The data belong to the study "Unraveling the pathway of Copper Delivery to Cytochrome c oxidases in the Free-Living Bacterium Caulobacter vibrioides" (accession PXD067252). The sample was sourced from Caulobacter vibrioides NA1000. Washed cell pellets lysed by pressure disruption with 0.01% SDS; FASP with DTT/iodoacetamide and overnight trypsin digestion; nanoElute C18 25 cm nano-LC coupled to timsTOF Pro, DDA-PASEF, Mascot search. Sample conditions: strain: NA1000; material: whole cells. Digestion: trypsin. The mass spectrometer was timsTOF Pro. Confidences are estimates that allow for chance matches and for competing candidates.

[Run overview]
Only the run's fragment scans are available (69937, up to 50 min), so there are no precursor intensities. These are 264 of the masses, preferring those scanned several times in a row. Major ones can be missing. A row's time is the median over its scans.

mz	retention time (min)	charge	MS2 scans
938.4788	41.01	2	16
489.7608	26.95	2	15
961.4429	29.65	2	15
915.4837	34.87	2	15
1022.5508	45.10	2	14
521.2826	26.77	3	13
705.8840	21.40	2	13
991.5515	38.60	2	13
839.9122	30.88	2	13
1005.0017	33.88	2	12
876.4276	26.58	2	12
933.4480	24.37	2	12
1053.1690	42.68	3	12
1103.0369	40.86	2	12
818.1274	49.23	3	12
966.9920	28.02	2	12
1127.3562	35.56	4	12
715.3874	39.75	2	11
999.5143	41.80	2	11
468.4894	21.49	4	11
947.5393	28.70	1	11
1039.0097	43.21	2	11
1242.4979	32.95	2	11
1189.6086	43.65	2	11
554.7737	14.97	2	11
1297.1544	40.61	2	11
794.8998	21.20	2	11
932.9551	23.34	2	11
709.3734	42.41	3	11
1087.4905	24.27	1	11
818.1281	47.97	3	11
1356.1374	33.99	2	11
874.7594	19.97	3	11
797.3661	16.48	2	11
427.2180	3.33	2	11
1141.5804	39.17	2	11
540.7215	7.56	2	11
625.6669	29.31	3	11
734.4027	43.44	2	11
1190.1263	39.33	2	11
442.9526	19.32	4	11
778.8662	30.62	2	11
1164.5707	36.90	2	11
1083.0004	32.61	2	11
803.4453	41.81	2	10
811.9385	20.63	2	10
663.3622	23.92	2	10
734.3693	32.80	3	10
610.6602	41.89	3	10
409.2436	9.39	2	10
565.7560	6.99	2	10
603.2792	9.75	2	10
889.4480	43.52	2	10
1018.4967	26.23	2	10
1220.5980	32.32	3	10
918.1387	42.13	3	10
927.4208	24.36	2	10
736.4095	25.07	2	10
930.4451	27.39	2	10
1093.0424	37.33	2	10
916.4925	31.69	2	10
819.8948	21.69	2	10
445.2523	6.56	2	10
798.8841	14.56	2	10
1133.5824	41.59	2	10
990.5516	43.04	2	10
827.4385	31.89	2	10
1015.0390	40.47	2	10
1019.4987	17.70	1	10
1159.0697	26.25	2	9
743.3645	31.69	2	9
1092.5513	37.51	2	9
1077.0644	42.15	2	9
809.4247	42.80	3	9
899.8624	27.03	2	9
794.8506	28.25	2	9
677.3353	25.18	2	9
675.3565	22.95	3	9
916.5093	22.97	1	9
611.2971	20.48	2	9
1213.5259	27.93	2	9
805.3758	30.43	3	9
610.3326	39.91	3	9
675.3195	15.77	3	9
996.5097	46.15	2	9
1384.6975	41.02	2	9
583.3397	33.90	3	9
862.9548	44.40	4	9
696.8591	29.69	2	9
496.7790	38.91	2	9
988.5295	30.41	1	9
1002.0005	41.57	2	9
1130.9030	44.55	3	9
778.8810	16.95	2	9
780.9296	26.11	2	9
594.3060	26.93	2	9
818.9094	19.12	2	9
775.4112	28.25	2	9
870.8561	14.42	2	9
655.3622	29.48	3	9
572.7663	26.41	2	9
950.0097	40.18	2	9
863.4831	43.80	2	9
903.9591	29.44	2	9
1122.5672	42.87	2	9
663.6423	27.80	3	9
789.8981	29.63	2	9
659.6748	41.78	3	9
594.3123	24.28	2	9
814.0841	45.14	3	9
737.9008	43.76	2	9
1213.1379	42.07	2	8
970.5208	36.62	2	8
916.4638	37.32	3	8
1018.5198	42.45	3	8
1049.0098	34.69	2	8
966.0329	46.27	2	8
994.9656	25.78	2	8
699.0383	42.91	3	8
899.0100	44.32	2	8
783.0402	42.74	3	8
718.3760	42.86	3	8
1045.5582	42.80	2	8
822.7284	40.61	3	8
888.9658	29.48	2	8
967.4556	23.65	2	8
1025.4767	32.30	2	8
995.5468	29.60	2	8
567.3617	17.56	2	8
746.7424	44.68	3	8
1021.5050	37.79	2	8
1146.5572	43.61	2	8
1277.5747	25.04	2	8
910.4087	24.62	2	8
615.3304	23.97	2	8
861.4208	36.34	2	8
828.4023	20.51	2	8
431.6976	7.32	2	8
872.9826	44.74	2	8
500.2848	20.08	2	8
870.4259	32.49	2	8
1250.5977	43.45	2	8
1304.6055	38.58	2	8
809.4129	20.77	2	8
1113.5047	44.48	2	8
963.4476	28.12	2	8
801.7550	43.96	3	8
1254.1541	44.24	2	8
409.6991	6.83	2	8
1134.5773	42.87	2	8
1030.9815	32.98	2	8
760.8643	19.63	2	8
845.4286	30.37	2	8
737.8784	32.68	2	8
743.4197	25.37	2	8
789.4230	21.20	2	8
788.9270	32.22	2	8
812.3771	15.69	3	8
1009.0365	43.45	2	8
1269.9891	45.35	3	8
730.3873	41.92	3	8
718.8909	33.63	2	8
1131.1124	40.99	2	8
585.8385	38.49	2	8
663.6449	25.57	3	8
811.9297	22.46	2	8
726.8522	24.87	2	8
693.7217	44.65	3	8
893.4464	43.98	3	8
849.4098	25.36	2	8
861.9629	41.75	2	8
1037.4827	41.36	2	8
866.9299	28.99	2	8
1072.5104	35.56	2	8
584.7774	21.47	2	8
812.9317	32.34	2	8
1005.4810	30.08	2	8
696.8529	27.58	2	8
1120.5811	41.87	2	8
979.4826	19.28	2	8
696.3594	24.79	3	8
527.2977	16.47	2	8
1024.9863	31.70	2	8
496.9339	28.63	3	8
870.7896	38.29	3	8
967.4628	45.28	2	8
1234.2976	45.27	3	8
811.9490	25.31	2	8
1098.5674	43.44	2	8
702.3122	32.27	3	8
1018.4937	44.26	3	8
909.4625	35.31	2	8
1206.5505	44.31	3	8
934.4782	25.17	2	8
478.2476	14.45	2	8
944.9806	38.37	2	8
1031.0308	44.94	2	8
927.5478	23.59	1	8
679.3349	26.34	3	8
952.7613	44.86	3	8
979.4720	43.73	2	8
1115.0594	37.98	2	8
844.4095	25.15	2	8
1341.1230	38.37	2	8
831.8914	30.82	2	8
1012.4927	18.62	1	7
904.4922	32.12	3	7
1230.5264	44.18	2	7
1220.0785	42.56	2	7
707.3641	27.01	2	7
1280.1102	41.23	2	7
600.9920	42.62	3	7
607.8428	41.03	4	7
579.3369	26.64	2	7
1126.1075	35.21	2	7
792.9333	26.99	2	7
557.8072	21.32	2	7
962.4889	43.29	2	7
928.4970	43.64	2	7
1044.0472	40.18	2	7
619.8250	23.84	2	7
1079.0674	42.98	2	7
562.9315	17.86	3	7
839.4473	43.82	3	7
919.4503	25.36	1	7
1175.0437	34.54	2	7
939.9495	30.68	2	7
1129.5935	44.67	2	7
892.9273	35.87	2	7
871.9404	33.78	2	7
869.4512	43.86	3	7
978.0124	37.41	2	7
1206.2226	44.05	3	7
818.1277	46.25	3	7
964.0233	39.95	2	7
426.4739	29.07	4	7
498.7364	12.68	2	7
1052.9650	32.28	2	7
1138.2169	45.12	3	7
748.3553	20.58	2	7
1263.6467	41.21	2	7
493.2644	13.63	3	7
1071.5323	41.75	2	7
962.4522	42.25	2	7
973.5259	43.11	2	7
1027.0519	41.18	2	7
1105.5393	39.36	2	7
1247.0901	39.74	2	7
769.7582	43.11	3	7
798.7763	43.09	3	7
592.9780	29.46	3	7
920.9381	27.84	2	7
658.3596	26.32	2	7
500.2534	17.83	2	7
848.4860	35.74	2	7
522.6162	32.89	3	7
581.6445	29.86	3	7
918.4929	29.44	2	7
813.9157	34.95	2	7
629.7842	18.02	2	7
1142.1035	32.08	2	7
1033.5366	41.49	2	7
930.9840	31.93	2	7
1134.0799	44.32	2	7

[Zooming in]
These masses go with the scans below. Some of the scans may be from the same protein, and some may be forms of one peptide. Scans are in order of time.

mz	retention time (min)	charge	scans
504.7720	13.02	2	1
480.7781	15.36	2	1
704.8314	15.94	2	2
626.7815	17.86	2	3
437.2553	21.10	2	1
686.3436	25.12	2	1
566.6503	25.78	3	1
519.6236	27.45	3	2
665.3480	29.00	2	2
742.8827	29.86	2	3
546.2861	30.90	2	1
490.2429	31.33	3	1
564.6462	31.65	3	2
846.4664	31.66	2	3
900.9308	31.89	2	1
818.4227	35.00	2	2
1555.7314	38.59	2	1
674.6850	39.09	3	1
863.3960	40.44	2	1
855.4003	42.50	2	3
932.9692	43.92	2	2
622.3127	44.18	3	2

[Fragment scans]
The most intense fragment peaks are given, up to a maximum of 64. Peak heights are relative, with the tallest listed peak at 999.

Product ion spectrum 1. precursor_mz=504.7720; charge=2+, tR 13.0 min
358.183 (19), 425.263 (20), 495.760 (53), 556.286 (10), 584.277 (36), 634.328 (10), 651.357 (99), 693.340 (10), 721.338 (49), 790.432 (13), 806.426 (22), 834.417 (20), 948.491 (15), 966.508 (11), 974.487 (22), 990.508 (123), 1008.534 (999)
ID: NSRPEHIR (very high)
Source protein: Aldo/keto reductase family protein (CCNA_03097, A0A0H3CCD3)
Peak assignments:
| m/z | ion |
|---|---|
| 358.183 | b(3) |
| 425.263 | y(3) |
| 495.760 | parent-H2O(2+) |
| 556.286 | a(5) |
| 584.277 | b(5) |
| 634.328 | y(5)-NH3 |
| 651.357 | y(5) |
| 693.340 | a(6) |
| 721.338 | b(6) |
| 790.432 | y(6)-NH3 |
| 806.426 | a(7) |
| 834.417 | b(7) |
| 1008.534 | parent |

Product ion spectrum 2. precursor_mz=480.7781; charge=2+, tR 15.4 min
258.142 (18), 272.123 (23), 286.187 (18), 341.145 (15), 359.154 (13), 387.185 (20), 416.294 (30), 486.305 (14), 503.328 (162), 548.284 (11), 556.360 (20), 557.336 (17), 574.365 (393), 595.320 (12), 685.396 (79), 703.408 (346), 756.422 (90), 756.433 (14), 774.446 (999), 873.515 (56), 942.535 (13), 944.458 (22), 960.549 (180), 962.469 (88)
ID: SVAEASLKR (very high)
Source protein: Aldo/keto reductase family protein (CCNA_03097, A0A0H3CCD3)
Peak assignments:
| m/z | ion |
|---|---|
| 258.142 | b(3) |
| 272.123 | int. AEA |
| 286.187 | y(2)-NH3 |
| 359.154 | int. AEAS |
| 387.185 | b(4) |
| 416.294 | y(3) |
| 486.305 | y(4)-NH3 |
| 503.328 | y(4) |
| 556.360 | y(5)-H2O |
| 557.336 | y(5)-NH3 |
| 574.365 | y(5) |
| 685.396 | y(6)-H2O |
| 703.408 | y(6) |
| 756.433 | y(7)-H2O |
| 774.446 | y(7) |
| 873.515 | y(8) |
| 960.549 | parent |

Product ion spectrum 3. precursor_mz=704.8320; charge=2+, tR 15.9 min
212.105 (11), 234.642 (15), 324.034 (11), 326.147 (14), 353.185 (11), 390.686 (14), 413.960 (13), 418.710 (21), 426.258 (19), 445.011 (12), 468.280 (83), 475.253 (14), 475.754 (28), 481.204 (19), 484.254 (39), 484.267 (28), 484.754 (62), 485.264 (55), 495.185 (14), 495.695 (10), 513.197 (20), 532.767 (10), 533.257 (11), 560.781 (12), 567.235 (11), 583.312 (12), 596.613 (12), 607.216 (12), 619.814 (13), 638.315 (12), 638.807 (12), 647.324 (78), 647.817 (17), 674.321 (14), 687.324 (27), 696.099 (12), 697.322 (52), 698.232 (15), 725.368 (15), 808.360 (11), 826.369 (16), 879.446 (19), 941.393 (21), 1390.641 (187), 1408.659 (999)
ID: DGGPDAAEIDHRR (high)
Source protein: N-formylglutamate deformylase (CCNA_01009, A0A0H3C694)
Peak assignments:
| m/z | ion |
|---|---|
| 468.280 | y(3) |
| 475.253 | y(8)-H2O(2+) |
| 475.754 | y(8)-NH3(2+) |
| 484.254 | y(8)(2+) |
| 495.185 | b(6)-H2O |
| 513.197 | b(6) |
| 532.767 | y(9)-H2O(2+) |
| 533.257 | y(9)-NH3(2+) |
| 583.312 | y(4) |
| 638.315 | y(12)-H2O(2+) |
| 638.807 | y(12)-NH3(2+) |
| 647.324 | y(12)(2+) |
| 808.360 | b(9)-H2O |
| 826.369 | b(9) |
| 879.446 | y(7)-NH3 |
| 941.393 | b(10) |
| 1408.659 | parent |

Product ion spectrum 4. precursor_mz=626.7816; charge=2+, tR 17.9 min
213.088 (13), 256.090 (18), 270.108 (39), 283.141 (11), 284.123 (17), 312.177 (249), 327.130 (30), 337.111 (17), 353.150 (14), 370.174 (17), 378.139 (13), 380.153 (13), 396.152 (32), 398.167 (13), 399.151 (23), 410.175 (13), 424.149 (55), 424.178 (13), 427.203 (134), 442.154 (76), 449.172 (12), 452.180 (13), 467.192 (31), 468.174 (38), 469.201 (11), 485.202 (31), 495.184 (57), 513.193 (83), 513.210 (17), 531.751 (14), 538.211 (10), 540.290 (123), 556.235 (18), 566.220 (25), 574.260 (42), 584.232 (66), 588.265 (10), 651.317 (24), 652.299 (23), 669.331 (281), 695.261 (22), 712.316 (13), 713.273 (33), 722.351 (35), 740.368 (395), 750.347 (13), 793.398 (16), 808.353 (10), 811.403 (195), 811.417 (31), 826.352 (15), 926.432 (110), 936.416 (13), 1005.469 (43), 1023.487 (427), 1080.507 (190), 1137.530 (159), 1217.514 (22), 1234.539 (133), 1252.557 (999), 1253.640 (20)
Against scan 3, this peptide measures about 156.10 Da lighter. Recurring here: scan 3's b(6) and b(9). Moved by the same mass: that scan's y(3) to 312.177 (y(2) here), y(4) to 427.203 (y(3) here).
ID: DGGPDAAEIDHR (very high)
Source protein: N-formylglutamate deformylase (CCNA_01009, A0A0H3C694)
Peak assignments:
| m/z | ion |
|---|---|
| 213.088 | int. PD |
| 270.108 | int. GPD |
| 284.123 | int. PDA |
| 312.177 | y(2) |
| 327.130 | b(4) |
| 410.175 | y(3)-NH3 |
| 424.149 | b(5)-H2O |
| 427.203 | y(3) |
| 442.154 | b(5) |
| 485.202 | a(6) |
| 495.184 | b(6)-H2O |
| 513.193 | b(6) |
| 531.751 | y(10)-H2O(2+) |
| 540.290 | y(4) |
| 556.235 | a(7) |
| 566.220 | b(7)-H2O |
| 584.232 | b(7) |
| 651.317 | y(5)-H2O |
| 652.299 | y(5)-NH3 |
| 669.331 | y(5) |
| 695.261 | b(8)-H2O |
| 713.273 | b(8) |
| 722.351 | y(6)-H2O |
| 740.368 | y(6) |
| 793.398 | y(7)-H2O |
| 808.353 | b(9)-H2O |
| 811.403 | y(7) |
| 826.352 | b(9) |
| 926.432 | y(8) |
| 1005.469 | y(9)-H2O |
| 1023.487 | y(9) |
| 1080.507 | y(10) |
| 1137.530 | y(11) |
| 1252.557 | parent |

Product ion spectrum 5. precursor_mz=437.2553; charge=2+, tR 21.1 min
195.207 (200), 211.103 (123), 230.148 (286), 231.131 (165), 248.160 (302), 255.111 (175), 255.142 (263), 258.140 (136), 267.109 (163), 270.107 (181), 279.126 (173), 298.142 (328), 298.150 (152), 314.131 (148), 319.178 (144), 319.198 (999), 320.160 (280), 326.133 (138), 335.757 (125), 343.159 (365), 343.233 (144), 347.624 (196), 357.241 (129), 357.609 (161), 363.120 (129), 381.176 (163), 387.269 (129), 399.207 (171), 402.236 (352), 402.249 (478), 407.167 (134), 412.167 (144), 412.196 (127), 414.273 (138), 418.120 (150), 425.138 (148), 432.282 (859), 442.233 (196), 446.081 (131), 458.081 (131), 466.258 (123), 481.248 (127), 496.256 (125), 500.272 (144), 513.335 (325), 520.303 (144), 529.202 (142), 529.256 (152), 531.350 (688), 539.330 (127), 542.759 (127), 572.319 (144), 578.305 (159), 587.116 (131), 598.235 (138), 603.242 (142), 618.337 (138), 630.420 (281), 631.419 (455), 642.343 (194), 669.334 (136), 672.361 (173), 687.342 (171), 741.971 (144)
ID: DQVVIATK (very high)
Source protein: Aldo/keto reductase family protein (CCNA_03097, A0A0H3CCD3)
Peak assignments:
| m/z | ion |
|---|---|
| 230.148 | y(2)-H2O |
| 231.131 | y(2)-NH3 |
| 248.160 | y(2) |
| 319.198 | y(3) |
| 326.133 | b(3)-NH3 |
| 343.159 | b(3) |
| 414.273 | y(4)-H2O |
| 432.282 | y(4) |
| 442.233 | b(4) |
| 513.335 | y(5)-H2O |
| 531.350 | y(5) |
| 630.420 | y(6) |

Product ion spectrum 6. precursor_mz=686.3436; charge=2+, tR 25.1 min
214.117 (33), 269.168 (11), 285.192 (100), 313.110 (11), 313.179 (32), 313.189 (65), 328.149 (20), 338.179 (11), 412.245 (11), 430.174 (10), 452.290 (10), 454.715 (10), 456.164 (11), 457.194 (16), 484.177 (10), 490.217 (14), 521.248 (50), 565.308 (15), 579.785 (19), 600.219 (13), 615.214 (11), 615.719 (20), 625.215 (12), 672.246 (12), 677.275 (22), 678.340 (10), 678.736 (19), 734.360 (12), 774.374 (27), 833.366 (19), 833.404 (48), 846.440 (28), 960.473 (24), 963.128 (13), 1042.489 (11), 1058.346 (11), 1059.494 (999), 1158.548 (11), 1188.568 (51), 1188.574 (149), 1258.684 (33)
ID: AAAVPETEIEGER (low)
Source protein: Aldo/keto reductase family protein (CCNA_03097, A0A0H3CCD3), if the peptide is right
Peak assignments:
| m/z | ion |
|---|---|
| 214.117 | b(3) |
| 285.192 | a(4) |
| 313.189 | b(4) |
| 328.149 | int. PET |
| 457.194 | int. PETE |
| 490.217 | y(4) |
| 521.248 | y(9)-H2O(2+) |
| 579.785 | y(10)(2+) |
| 833.404 | y(7) |
| 1042.489 | y(9)-NH3 |
| 1059.494 | y(9) |
| 1158.548 | y(10) |

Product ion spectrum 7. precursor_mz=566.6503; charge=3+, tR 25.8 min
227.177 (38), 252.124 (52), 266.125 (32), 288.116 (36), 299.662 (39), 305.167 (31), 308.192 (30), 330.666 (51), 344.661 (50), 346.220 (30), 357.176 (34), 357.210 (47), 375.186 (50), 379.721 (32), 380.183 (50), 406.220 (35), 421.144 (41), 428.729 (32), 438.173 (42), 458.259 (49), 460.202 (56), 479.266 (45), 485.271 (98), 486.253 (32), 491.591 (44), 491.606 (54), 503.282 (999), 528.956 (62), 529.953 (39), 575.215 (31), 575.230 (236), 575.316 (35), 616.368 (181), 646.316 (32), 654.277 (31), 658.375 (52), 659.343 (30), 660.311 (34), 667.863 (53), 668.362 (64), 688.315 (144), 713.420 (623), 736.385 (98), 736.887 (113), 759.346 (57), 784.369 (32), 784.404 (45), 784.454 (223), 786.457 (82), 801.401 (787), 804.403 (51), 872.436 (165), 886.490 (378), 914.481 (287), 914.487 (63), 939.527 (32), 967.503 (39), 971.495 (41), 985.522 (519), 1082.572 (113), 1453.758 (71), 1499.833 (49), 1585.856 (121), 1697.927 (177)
ID: ILHQGHDIAPIPGTTK (very high)
Source protein: Aldo/keto reductase family protein (CCNA_03097, A0A0H3CCD3)
Peak assignments:
| m/z | ion |
|---|---|
| 227.177 | b(2) |
| 266.125 | int. HQ |
| 346.220 | b(3)-H2O |
| 357.176 | int. PGTT |
| 357.210 | y(7)(2+) |
| 438.173 | int. QGHD |
| 460.202 | int. HQGH |
| 485.271 | y(5)-H2O |
| 486.253 | y(5)-NH3 |
| 503.282 | y(5) |
| 528.956 | y(15)(3+) |
| 575.316 | y(11)(2+) |
| 616.368 | y(6) |
| 659.343 | y(13)-NH3(2+) |
| 667.863 | y(13)(2+) |
| 668.362 | b(6)-H2O |
| 713.420 | y(7) |
| 736.385 | y(14)(2+) |
| 736.887 | y(14)(2+) M+1 |
| 784.369 | b(7)-NH3 |
| 784.404 | y(15)-NH3(2+) |
| 784.454 | y(8) |
| 801.401 | b(7) |
| 886.490 | a(8) |
| 914.487 | b(8) |
| 967.503 | b(9)-H2O |
| 985.522 | b(9) |
| 1082.572 | b(10) |
| 1453.758 | y(14)-H2O |
| 1697.927 | parent |

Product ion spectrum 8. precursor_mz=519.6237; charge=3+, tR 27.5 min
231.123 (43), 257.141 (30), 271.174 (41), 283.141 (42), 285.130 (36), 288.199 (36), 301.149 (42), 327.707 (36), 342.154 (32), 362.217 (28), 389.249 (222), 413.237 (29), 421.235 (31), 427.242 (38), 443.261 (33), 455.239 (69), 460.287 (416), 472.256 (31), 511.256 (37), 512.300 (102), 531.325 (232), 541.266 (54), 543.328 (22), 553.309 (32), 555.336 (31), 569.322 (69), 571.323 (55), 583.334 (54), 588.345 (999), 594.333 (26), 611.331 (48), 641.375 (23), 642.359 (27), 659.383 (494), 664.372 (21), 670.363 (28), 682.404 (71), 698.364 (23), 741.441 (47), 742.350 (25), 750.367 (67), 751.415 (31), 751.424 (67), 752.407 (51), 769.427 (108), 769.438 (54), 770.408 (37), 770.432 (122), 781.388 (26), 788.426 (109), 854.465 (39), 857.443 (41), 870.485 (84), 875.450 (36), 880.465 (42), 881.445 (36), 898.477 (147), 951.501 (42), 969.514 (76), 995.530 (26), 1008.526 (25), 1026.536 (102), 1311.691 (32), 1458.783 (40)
ID: VKHFGLSEAGAATIR (very high)
Source protein: Aldo/keto reductase family protein (CCNA_03097, A0A0H3CCD3)
Peak assignments:
| m/z | ion |
|---|---|
| 271.174 | y(2)-NH3 |
| 301.149 | int. GAAT |
| 342.154 | int. HFG |
| 389.249 | y(3) |
| 443.261 | y(4)-NH3 |
| 455.239 | int. HFGL |
| 460.287 | y(4) |
| 512.300 | b(4) |
| 531.325 | y(5) |
| 569.322 | b(5) |
| 571.323 | y(6)-NH3 |
| 588.345 | y(6) |
| 641.375 | y(7)-H2O |
| 642.359 | y(7)-NH3 |
| 659.383 | y(7) |
| 682.404 | b(6) |
| 741.441 | a(7) |
| 751.424 | b(7)-H2O |
| 752.407 | b(7)-NH3 |
| 769.438 | b(7) |
| 770.408 | y(8)-H2O |
| 788.426 | y(8) |
| 857.443 | y(9)-H2O |
| 870.485 | a(8) |
| 875.450 | y(9) |
| 880.465 | b(8)-H2O |
| 881.445 | b(8)-NH3 |
| 898.477 | b(8) |
| 951.501 | b(9)-H2O |
| 969.514 | b(9) |
| 1008.526 | b(10)-H2O |
| 1026.536 | b(10) |
| 1311.691 | y(13)-H2O |

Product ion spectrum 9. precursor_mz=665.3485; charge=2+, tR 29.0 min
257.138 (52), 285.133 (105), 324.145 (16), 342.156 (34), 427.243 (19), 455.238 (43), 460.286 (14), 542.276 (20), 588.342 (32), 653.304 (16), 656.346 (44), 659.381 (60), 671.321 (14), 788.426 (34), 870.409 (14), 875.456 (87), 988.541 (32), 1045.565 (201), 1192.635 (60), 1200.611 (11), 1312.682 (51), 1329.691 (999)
Against scan 8, the neutral mass is about 227.17 Da lighter. Shared peaks include that scan's y(4), y(6), y(7), y(8) and y(9). Shifted by that mass: that scan's b(4) to 285.133 (b(2) here), b(5) to 342.156 (b(3) here), b(6) to 455.238 (b(4) here), b(7) to 542.276 (b(5) here), b(8) to 671.321 (b(6) here).
ID: HFGLSEAGAATIR (very high)
Source protein: Aldo/keto reductase family protein (CCNA_03097, A0A0H3CCD3)
Peak assignments:
| m/z | ion |
|---|---|
| 257.138 | a(2) |
| 285.133 | b(2) |
| 324.145 | b(3)-H2O |
| 342.156 | b(3) |
| 427.243 | a(4) |
| 455.238 | b(4) |
| 460.286 | y(4) |
| 542.276 | b(5) |
| 588.342 | y(6) |
| 653.304 | b(6)-H2O |
| 656.346 | parent-H2O(2+) |
| 659.381 | y(7) |
| 671.321 | b(6) |
| 788.426 | y(8) |
| 870.409 | b(9) |
| 875.456 | y(9) |
| 988.541 | y(10) |
| 1045.565 | y(11) |
| 1192.635 | y(12) |
| 1329.691 | parent |

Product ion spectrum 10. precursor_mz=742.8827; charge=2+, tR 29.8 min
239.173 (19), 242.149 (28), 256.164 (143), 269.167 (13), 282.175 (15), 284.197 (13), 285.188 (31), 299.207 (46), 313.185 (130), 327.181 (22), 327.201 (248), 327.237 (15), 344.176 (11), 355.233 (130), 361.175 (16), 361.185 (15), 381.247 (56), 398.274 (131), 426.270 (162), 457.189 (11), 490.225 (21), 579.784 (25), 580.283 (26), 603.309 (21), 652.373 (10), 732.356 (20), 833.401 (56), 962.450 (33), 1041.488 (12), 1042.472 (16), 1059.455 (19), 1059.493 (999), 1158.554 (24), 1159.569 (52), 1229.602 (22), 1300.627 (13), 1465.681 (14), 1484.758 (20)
ID: IAAAVPETEIEGER (very high)
Source protein: Aldo/keto reductase family protein (CCNA_03097, A0A0H3CCD3)
Peak assignments:
| m/z | ion |
|---|---|
| 242.149 | int. AAV |
| 256.164 | b(3) |
| 299.207 | a(4) |
| 313.185 | int. AAAV |
| 327.201 | b(4) |
| 361.185 | y(3) |
| 398.274 | a(5) |
| 426.270 | b(5) |
| 490.225 | y(4) |
| 579.784 | y(10)(2+) |
| 580.283 | y(10)(2+) M+1 |
| 603.309 | y(5) |
| 652.373 | b(7) |
| 732.356 | y(6) |
| 833.401 | y(7) |
| 962.450 | y(8) |
| 1041.488 | y(9)-H2O |
| 1042.472 | y(9)-NH3 |
| 1059.493 | y(9) |
| 1158.554 | y(10) |
| 1229.602 | y(11) |
| 1300.627 | y(12) |
| 1484.758 | parent |

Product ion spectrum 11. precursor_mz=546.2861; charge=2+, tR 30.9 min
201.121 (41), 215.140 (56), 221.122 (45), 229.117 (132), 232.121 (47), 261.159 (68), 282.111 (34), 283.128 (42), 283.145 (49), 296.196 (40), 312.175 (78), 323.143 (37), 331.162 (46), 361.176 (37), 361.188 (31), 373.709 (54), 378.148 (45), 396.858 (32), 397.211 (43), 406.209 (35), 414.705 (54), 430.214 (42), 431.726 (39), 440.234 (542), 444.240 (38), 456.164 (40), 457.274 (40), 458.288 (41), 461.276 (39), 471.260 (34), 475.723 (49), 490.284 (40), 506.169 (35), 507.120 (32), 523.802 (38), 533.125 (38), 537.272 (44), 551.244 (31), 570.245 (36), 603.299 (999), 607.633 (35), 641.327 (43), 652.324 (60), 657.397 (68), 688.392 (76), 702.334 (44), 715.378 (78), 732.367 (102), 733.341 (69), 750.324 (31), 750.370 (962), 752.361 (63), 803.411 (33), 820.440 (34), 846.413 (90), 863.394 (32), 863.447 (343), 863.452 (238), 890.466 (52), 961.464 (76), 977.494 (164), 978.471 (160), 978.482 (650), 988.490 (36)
ID: IDLFYQHR (very high)
Source protein: Aldo/keto reductase family protein (CCNA_03097, A0A0H3CCD3)
Peak assignments:
| m/z | ion |
|---|---|
| 201.121 | a(2) |
| 229.117 | b(2) |
| 261.159 | int. LF |
| 312.175 | y(2) |
| 440.234 | y(3) |
| 471.260 | b(4)-H2O |
| 537.272 | parent-H2O(2+) |
| 603.299 | y(4) |
| 652.324 | b(5) |
| 733.341 | y(5)-NH3 |
| 750.370 | y(5) |
| 846.413 | y(6)-NH3 |
| 863.452 | y(6) |
| 961.464 | y(7)-NH3 |
| 978.482 | y(7) |

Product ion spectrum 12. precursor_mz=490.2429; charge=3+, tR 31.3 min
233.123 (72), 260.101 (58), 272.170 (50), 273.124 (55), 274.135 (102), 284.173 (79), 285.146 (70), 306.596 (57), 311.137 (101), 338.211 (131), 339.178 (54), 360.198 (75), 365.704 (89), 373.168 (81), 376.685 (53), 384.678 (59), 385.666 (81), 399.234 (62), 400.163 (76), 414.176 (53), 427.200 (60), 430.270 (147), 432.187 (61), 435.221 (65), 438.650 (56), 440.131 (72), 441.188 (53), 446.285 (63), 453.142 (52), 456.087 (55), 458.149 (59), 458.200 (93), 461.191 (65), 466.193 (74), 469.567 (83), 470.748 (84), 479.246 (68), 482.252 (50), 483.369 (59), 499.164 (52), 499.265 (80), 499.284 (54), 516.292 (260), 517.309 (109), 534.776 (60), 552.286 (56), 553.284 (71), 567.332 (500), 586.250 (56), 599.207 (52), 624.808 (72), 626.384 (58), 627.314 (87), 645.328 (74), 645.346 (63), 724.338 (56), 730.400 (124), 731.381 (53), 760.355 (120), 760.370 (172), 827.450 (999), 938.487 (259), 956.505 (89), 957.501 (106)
ID: TTYFEPYHAALR (very high)
Source protein: N-formylglutamate deformylase (CCNA_01009, A0A0H3C694)
Peak assignments:
| m/z | ion |
|---|---|
| 284.173 | y(5)(2+) |
| 365.704 | y(6)(2+) |
| 430.270 | y(4) |
| 552.286 | y(9)(2+) |
| 567.332 | y(5) |
| 624.808 | y(10)-H2O(2+) |
| 730.400 | y(6) |
| 827.450 | y(7) |
| 938.487 | y(8)-H2O |
| 956.505 | y(8) |
| 957.501 | y(8) M+1 |

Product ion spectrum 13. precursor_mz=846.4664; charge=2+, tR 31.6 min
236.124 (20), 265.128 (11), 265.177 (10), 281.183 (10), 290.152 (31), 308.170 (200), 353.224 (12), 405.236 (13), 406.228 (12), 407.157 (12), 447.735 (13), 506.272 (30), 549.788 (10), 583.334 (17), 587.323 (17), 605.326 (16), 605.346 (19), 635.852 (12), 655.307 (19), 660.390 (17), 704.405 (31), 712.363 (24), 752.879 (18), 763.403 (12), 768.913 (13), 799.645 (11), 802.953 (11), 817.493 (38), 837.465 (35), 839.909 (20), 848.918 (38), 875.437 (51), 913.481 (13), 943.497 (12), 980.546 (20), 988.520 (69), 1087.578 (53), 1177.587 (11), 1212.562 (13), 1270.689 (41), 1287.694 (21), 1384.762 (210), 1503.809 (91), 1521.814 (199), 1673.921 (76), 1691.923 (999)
ID: AVHPTVVLYEAHSIR (very high)
Source protein: N-formylglutamate deformylase (CCNA_01009, A0A0H3C694)
Peak assignments:
| m/z | ion |
|---|---|
| 308.170 | b(3) |
| 506.272 | b(5) |
| 583.334 | y(5) |
| 587.323 | b(6)-H2O |
| 605.346 | b(6) |
| 635.852 | y(11)-NH3(2+) |
| 704.405 | b(7) |
| 712.363 | y(6) |
| 817.493 | b(8) |
| 837.465 | parent-H2O(2+) |
| 875.437 | y(7) |
| 980.546 | b(9) |
| 988.520 | y(8) |
| 1087.578 | y(9) |
| 1270.689 | y(11)-NH3 |
| 1287.694 | y(11) |
| 1384.762 | y(12) |
| 1503.809 | y(13)-H2O |
| 1521.814 | y(13) |
| 1691.923 | parent |

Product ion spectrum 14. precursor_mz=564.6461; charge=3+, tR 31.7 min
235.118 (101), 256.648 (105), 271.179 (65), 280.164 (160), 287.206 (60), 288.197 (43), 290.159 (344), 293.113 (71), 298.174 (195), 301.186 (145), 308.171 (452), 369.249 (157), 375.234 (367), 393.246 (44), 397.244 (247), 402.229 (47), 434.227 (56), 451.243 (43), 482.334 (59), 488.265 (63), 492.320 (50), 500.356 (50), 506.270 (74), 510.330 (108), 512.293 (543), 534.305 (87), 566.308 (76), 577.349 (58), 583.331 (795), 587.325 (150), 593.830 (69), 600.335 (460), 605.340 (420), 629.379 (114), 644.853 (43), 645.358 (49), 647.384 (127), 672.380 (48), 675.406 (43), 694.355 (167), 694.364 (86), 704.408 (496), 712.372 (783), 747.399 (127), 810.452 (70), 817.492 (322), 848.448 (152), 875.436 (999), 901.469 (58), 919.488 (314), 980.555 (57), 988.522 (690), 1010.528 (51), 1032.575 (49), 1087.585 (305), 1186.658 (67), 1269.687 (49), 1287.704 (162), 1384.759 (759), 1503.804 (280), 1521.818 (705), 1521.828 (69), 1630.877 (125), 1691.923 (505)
Same neutral mass as scan 13, at another charge and at about the same time. Shared peaks include that scan's y(5), y(6), y(7), y(8), y(9), y(11), y(12) and y(13).
ID: AVHPTVVLYEAHSIR (very high)
Source protein: N-formylglutamate deformylase (CCNA_01009, A0A0H3C694)
Peak assignments:
| m/z | ion |
|---|---|
| 235.118 | int. HP |
| 256.648 | y(4)(2+) |
| 271.179 | y(2)-NH3 |
| 280.164 | int. PTV-H2O |
| 290.159 | b(3)-H2O |
| 293.113 | int. YE |
| 298.174 | int. PTV |
| 308.171 | b(3) |
| 375.234 | y(3) |
| 397.244 | int. PTVV |
| 488.265 | b(5)-H2O |
| 506.270 | b(5) |
| 510.330 | int. PTVVL |
| 512.293 | y(4) |
| 566.308 | y(5)-NH3 |
| 577.349 | a(6) |
| 583.331 | y(5) |
| 587.325 | b(6)-H2O |
| 593.830 | y(10)(2+) |
| 605.340 | b(6) |
| 694.364 | y(6)-H2O |
| 704.408 | b(7) |
| 712.372 | y(6) |
| 817.492 | b(8) |
| 875.436 | y(7) |
| 980.555 | b(9) |
| 988.522 | y(8) |
| 1087.585 | y(9) |
| 1186.658 | y(10) |
| 1269.687 | y(11)-H2O |
| 1287.704 | y(11) |
| 1384.759 | y(12) |
| 1503.804 | y(13)-H2O |
| 1521.818 | y(13) |
| 1691.923 | parent |

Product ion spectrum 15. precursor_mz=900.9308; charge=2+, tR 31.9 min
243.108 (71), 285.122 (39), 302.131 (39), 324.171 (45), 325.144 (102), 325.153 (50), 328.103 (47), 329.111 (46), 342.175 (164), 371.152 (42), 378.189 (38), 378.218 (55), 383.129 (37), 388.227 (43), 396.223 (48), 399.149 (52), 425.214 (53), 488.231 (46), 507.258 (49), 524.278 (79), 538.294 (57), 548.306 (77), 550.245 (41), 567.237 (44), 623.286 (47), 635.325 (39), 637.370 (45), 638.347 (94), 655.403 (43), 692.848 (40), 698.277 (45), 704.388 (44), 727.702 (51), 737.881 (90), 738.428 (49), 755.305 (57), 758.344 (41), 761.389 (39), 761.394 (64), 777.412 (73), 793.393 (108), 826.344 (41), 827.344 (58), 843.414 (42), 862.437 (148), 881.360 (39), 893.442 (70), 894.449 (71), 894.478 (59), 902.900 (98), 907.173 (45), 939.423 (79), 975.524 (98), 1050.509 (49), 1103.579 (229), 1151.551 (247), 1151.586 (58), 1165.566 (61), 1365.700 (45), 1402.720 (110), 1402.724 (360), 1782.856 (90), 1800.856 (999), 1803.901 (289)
ID: DPDAPAMGALTGTQTQAR (high)
Source protein: Acylamino-acid-releasing enzyme (CCNA_02793, A0A0H3CD46)
Peak assignments:
| m/z | ion |
|---|---|
| 399.149 | b(4) |
| 567.237 | b(6) |
| 692.848 | y(14)-H2O(2+) |
| 698.277 | b(7) |
| 755.305 | b(8) |
| 761.389 | y(7) |
| 826.344 | b(9) |
| 843.414 | y(17)(2+) |
| 862.437 | y(8) |
| 939.423 | b(10) |
| 975.524 | y(9) |
| 1103.579 | y(11) |
| 1402.720 | y(14) |
| 1800.856 | parent |

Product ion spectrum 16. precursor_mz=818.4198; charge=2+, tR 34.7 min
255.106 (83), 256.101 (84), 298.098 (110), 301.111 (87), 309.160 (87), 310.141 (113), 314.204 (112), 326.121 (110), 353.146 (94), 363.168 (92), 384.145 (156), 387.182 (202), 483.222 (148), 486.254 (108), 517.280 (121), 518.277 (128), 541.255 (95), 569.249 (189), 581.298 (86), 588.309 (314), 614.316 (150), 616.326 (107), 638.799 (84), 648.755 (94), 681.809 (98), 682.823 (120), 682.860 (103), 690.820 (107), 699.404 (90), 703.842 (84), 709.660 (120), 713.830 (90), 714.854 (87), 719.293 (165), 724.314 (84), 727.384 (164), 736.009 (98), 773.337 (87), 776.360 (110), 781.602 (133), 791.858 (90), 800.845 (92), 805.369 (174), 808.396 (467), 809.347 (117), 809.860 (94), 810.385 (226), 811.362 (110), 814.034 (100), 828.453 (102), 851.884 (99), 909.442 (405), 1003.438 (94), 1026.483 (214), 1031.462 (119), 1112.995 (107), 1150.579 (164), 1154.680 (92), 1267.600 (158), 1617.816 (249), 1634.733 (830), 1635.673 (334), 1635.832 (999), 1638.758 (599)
ID: VIGTDGALTGYAGGIDR (high)
Source protein: Methylated-DNA--protein-cysteine methyltransferase (CCNA_00725, A0A0H3C4G3)
Peak assignments:
| m/z | ion |
|---|---|
| 486.254 | b(5) |
| 517.280 | y(5) |
| 588.309 | y(6) |
| 614.316 | b(7) |
| 699.404 | a(8) |
| 703.842 | y(15)-NH3(2+) |
| 727.384 | b(8) |
| 808.396 | y(8) |
| 828.453 | b(9) |
| 909.442 | y(9) |
| 1150.579 | y(12) |
| 1635.832 | parent |

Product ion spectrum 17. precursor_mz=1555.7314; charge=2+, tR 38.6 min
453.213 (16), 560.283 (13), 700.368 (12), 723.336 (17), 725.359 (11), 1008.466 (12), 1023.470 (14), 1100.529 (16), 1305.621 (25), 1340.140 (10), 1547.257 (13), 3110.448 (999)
ID: AFVDAPVSGGQAGAESGQLTIMAGGDQAAYDR (low)
Source protein: 3-hydroxyisobutyrate dehydrogenase (CCNA_01645, A0A0H3C9X7), if the peptide is right
Peak assignments:
| m/z | ion |
|---|---|
| 453.213 | y(3) |
| 700.368 | b(7) |
| 723.336 | y(6) |
| 1100.529 | b(12) |
| 3110.448 | parent |

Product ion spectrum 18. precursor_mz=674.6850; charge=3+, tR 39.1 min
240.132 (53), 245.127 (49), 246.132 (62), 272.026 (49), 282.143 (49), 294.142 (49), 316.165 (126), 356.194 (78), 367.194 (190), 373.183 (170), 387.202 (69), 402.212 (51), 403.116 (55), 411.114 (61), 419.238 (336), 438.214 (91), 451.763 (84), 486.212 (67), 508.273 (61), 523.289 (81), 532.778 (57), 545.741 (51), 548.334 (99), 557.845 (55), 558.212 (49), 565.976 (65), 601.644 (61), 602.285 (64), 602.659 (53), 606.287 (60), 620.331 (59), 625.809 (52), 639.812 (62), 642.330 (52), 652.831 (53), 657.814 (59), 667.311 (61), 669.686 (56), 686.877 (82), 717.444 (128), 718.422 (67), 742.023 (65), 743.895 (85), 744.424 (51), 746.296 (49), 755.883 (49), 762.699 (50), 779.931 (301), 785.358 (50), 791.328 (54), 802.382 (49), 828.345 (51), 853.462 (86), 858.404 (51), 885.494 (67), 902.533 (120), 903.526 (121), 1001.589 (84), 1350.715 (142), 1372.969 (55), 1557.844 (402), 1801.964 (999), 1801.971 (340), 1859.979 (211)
ID: YGPFANEELVGQGLKPFR (very high)
Source protein: Aldo/keto reductase family protein (CCNA_03097, A0A0H3CCD3)
Peak assignments:
| m/z | ion |
|---|---|
| 316.165 | int. PFA |
| 356.194 | int. GQGL |
| 402.212 | y(3)-NH3 |
| 419.238 | y(3) |
| 451.763 | y(8)(2+) |
| 557.845 | y(10)(2+) |
| 620.331 | y(17)(3+) |
| 686.877 | y(12)(2+) |
| 717.444 | y(6) |
| 743.895 | y(13)(2+) |
| 885.494 | y(8)-NH3 |
| 902.533 | y(8) |
| 1001.589 | y(9) |
| 1557.844 | y(14) |
| 1801.964 | y(16) |

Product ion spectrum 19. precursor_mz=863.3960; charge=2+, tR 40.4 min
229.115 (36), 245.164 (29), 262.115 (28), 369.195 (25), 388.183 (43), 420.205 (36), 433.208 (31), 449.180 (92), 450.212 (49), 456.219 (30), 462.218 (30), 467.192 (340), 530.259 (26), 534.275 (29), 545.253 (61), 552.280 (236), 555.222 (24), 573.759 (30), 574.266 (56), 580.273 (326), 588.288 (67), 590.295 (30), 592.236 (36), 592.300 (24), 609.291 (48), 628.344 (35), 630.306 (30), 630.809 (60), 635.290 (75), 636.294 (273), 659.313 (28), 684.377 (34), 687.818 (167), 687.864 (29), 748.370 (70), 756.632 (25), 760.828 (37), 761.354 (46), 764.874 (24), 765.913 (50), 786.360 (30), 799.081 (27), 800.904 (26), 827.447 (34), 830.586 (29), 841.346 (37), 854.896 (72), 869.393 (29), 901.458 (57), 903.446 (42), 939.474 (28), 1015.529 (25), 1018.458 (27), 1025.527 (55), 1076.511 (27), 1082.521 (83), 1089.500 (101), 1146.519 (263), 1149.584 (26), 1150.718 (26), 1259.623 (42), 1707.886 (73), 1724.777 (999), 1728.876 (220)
ID: FGFDIGPEDLGQGM(ox)AR (very high)
Source protein: Aldo/keto reductase family protein (CCNA_03097, A0A0H3CCD3)
Peak assignments:
| m/z | ion |
|---|---|
| 433.208 | int. GFDI |
| 449.180 | b(4)-H2O |
| 450.212 | y(4) |
| 467.192 | b(4) |
| 545.253 | y(10)(2+) |
| 552.280 | a(5) |
| 573.759 | y(11)(2+) |
| 580.273 | b(5) |
| 630.306 | y(12)(2+) |
| 635.290 | y(6) |
| 684.377 | y(7)-CH4SO |
| 687.818 | y(13)(2+) |
| 748.370 | y(7) |
| 761.354 | y(14)(2+) |
| 1082.521 | y(11)-CH4SO |
| 1089.500 | y(10) |
| 1146.519 | y(11) |

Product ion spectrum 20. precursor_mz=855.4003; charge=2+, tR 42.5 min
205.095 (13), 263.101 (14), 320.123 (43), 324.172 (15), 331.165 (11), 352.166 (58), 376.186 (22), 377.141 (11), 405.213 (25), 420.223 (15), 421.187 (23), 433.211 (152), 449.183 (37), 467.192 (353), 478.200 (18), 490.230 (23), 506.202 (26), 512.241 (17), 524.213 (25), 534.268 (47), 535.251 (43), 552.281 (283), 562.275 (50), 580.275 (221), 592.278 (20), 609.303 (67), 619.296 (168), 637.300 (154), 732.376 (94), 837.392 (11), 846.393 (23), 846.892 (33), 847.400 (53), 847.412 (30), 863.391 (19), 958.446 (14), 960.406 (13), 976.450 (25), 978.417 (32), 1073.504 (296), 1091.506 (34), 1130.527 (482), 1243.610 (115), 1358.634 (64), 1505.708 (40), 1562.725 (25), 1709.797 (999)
Against scan 19, this peptide measures about 15.99 Da lighter. The peaks in common include scan 19's b(4) and b(5). Moved by the same mass: scan 19's y(6) to 619.296, y(7) to 732.376, y(10) to 1073.504, y(11) to 1130.527.
ID: FGFDIGPEDLGQGMAR (very high)
Source protein: Aldo/keto reductase family protein (CCNA_03097, A0A0H3CCD3)
Peak assignments:
| m/z | ion |
|---|---|
| 205.095 | b(2) |
| 263.101 | int. FD |
| 320.123 | int. GFD |
| 324.172 | a(3) |
| 352.166 | b(3) |
| 376.186 | int. FDI |
| 433.211 | int. GFDI |
| 449.183 | b(4)-H2O |
| 467.192 | b(4) |
| 552.281 | a(5) |
| 562.275 | y(5) |
| 580.275 | b(5) |
| 609.303 | a(6) |
| 619.296 | y(6) |
| 637.300 | b(6) |
| 732.376 | y(7) |
| 846.393 | parent-H2O(2+) |
| 846.892 | parent-NH3(2+) |
| 847.400 | parent-NH3(2+) M+1 |
| 847.412 | y(8) |
| 863.391 | b(8) |
| 958.446 | y(9)-H2O |
| 960.406 | b(9)-H2O |
| 976.450 | y(9) |
| 978.417 | b(9) |
| 1073.504 | y(10) |
| 1091.506 | b(10) |
| 1130.527 | y(11) |
| 1243.610 | y(12) |
| 1358.634 | y(13) |
| 1505.708 | y(14) |
| 1562.725 | y(15) |
| 1709.797 | parent |

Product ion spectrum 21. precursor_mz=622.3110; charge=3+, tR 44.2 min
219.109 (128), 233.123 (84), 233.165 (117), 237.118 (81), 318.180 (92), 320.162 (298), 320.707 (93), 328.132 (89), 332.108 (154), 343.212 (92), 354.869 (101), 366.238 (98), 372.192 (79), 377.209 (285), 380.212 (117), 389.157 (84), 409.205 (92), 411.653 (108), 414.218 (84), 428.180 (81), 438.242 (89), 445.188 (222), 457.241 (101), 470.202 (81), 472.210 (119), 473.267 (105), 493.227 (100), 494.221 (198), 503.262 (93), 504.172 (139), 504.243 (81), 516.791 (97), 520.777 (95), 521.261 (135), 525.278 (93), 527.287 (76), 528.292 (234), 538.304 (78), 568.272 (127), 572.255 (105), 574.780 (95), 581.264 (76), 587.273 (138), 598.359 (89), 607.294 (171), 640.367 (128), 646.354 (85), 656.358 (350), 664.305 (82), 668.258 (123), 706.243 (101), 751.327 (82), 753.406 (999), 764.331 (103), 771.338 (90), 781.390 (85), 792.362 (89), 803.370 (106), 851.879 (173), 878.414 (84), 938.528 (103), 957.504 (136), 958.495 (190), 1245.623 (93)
ID: TAFIGMGVMGFPMAGHLK (high)
Source protein: 3-hydroxyisobutyrate dehydrogenase (CCNA_01645, A0A0H3C9X7)
Peak assignments:
| m/z | ion |
|---|---|
| 318.180 | int. FIG |
| 320.162 | b(3) |
| 377.209 | y(7)(2+) |
| 494.221 | int. PMAGH |
| 656.358 | y(6) |
| 753.406 | y(7) |
| 803.370 | b(16)(2+) |
| 957.504 | y(9) |

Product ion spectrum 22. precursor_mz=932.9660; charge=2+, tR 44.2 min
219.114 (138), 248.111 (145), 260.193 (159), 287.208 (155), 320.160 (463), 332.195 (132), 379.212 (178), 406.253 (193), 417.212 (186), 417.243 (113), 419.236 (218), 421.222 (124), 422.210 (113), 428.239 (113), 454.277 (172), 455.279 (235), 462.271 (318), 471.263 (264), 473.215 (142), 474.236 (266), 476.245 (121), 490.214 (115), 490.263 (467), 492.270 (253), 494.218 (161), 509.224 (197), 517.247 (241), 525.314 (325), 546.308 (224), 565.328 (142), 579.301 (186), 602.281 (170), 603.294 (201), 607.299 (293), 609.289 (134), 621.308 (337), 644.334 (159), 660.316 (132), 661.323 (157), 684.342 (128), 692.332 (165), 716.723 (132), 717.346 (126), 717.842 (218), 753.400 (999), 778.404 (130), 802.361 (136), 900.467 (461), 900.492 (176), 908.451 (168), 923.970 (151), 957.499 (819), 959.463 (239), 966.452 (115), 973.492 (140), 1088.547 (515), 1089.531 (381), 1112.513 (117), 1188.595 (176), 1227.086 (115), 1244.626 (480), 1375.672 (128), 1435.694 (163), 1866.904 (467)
Same neutral mass as scan 21, at another charge and at about the same time. Recurring here: that scan's b(3), y(7) and y(9).
ID: TAFIGMGVMGFPMAGHLK (very high)
Source protein: 3-hydroxyisobutyrate dehydrogenase (CCNA_01645, A0A0H3C9X7)
Peak assignments:
| m/z | ion |
|---|---|
| 219.114 | int. AF |
| 260.193 | y(2) |
| 320.160 | b(3) |
| 332.195 | int. AFI |
| 454.277 | y(4) |
| 462.271 | a(5) |
| 490.263 | b(5) |
| 494.218 | int. PMAGH |
| 525.314 | y(5) |
| 603.294 | b(6)-H2O |
| 607.299 | int. PMAGHL |
| 621.308 | b(6) |
| 660.316 | b(7)-H2O |
| 753.400 | y(7) |
| 900.467 | y(8) |
| 908.451 | b(9) |
| 923.970 | parent-H2O(2+) |
| 957.499 | y(9) |
| 1088.547 | y(10) |
| 1112.513 | b(11) |
| 1244.626 | y(12) |
| 1375.672 | y(13) |

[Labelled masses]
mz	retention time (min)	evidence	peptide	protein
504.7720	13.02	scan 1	NSRPEHIR	Aldo/keto reductase family protein (A0A0H3CCD3)
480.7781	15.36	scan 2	SVAEASLKR	Aldo/keto reductase family protein (A0A0H3CCD3)
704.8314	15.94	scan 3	DGGPDAAEIDHRR	N-formylglutamate deformylase (A0A0H3C694)
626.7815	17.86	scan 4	DGGPDAAEIDHR	N-formylglutamate deformylase (A0A0H3C694)
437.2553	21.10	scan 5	DQVVIATK	Aldo/keto reductase family protein (A0A0H3CCD3)
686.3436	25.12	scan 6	AAAVPETEIEGER (only a guess)	Aldo/keto reductase family protein (A0A0H3CCD3), if the peptide is right
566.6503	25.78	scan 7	ILHQGHDIAPIPGTTK	Aldo/keto reductase family protein (A0A0H3CCD3)
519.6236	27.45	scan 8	VKHFGLSEAGAATIR	Aldo/keto reductase family protein (A0A0H3CCD3)
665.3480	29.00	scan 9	HFGLSEAGAATIR	Aldo/keto reductase family protein (A0A0H3CCD3)
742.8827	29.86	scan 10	IAAAVPETEIEGER	Aldo/keto reductase family protein (A0A0H3CCD3)
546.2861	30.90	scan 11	IDLFYQHR	Aldo/keto reductase family protein (A0A0H3CCD3)
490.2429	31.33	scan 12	TTYFEPYHAALR	N-formylglutamate deformylase (A0A0H3C694)
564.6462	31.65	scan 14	AVHPTVVLYEAHSIR	N-formylglutamate deformylase (A0A0H3C694)
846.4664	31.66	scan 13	AVHPTVVLYEAHSIR	N-formylglutamate deformylase (A0A0H3C694)
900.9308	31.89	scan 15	DPDAPAMGALTGTQTQAR	Acylamino-acid-releasing enzyme (A0A0H3CD46)
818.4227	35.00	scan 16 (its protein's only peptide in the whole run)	VIGTDGALTGYAGGIDR	Methylated-DNA--protein-cysteine methyltransferase (A0A0H3C4G3) (rests on one peptide)
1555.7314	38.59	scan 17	AFVDAPVSGGQAGAESGQLTIMAGGDQAAYDR (uncertain)	3-hydroxyisobutyrate dehydrogenase (A0A0H3C9X7), if the peptide is right
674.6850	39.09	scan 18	YGPFANEELVGQGLKPFR	Aldo/keto reductase family protein (A0A0H3CCD3)
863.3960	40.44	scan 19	FGFDIGPEDLGQGM(ox)AR	Aldo/keto reductase family protein (A0A0H3CCD3)
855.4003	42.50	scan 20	FGFDIGPEDLGQGMAR	Aldo/keto reductase family protein (A0A0H3CCD3)
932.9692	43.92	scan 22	TAFIGMGVMGFPMAGHLK	3-hydroxyisobutyrate dehydrogenase (A0A0H3C9X7)
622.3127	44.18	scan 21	TAFIGMGVMGFPMAGHLK	3-hydroxyisobutyrate dehydrogenase (A0A0H3C9X7)

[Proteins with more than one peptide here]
- Scans 1, 2, 5, 7, 8, 9, 10, 11, 18, 19 and 20: 10 peptides of Aldo/keto reductase family protein (CCNA_03097, A0A0H3CCD3). These scans cover residues 56-97, 102-118, 124-131, 154-168, 271-286 and 309-322 of its 333 residues. Scan 6 may belong here too.
- Scans 3, 4, 12, 13 and 14: 4 peptides of N-formylglutamate deformylase (CCNA_01009, A0A0H3C694). These scans cover residues 105-129 and 137-151 of its 271 residues.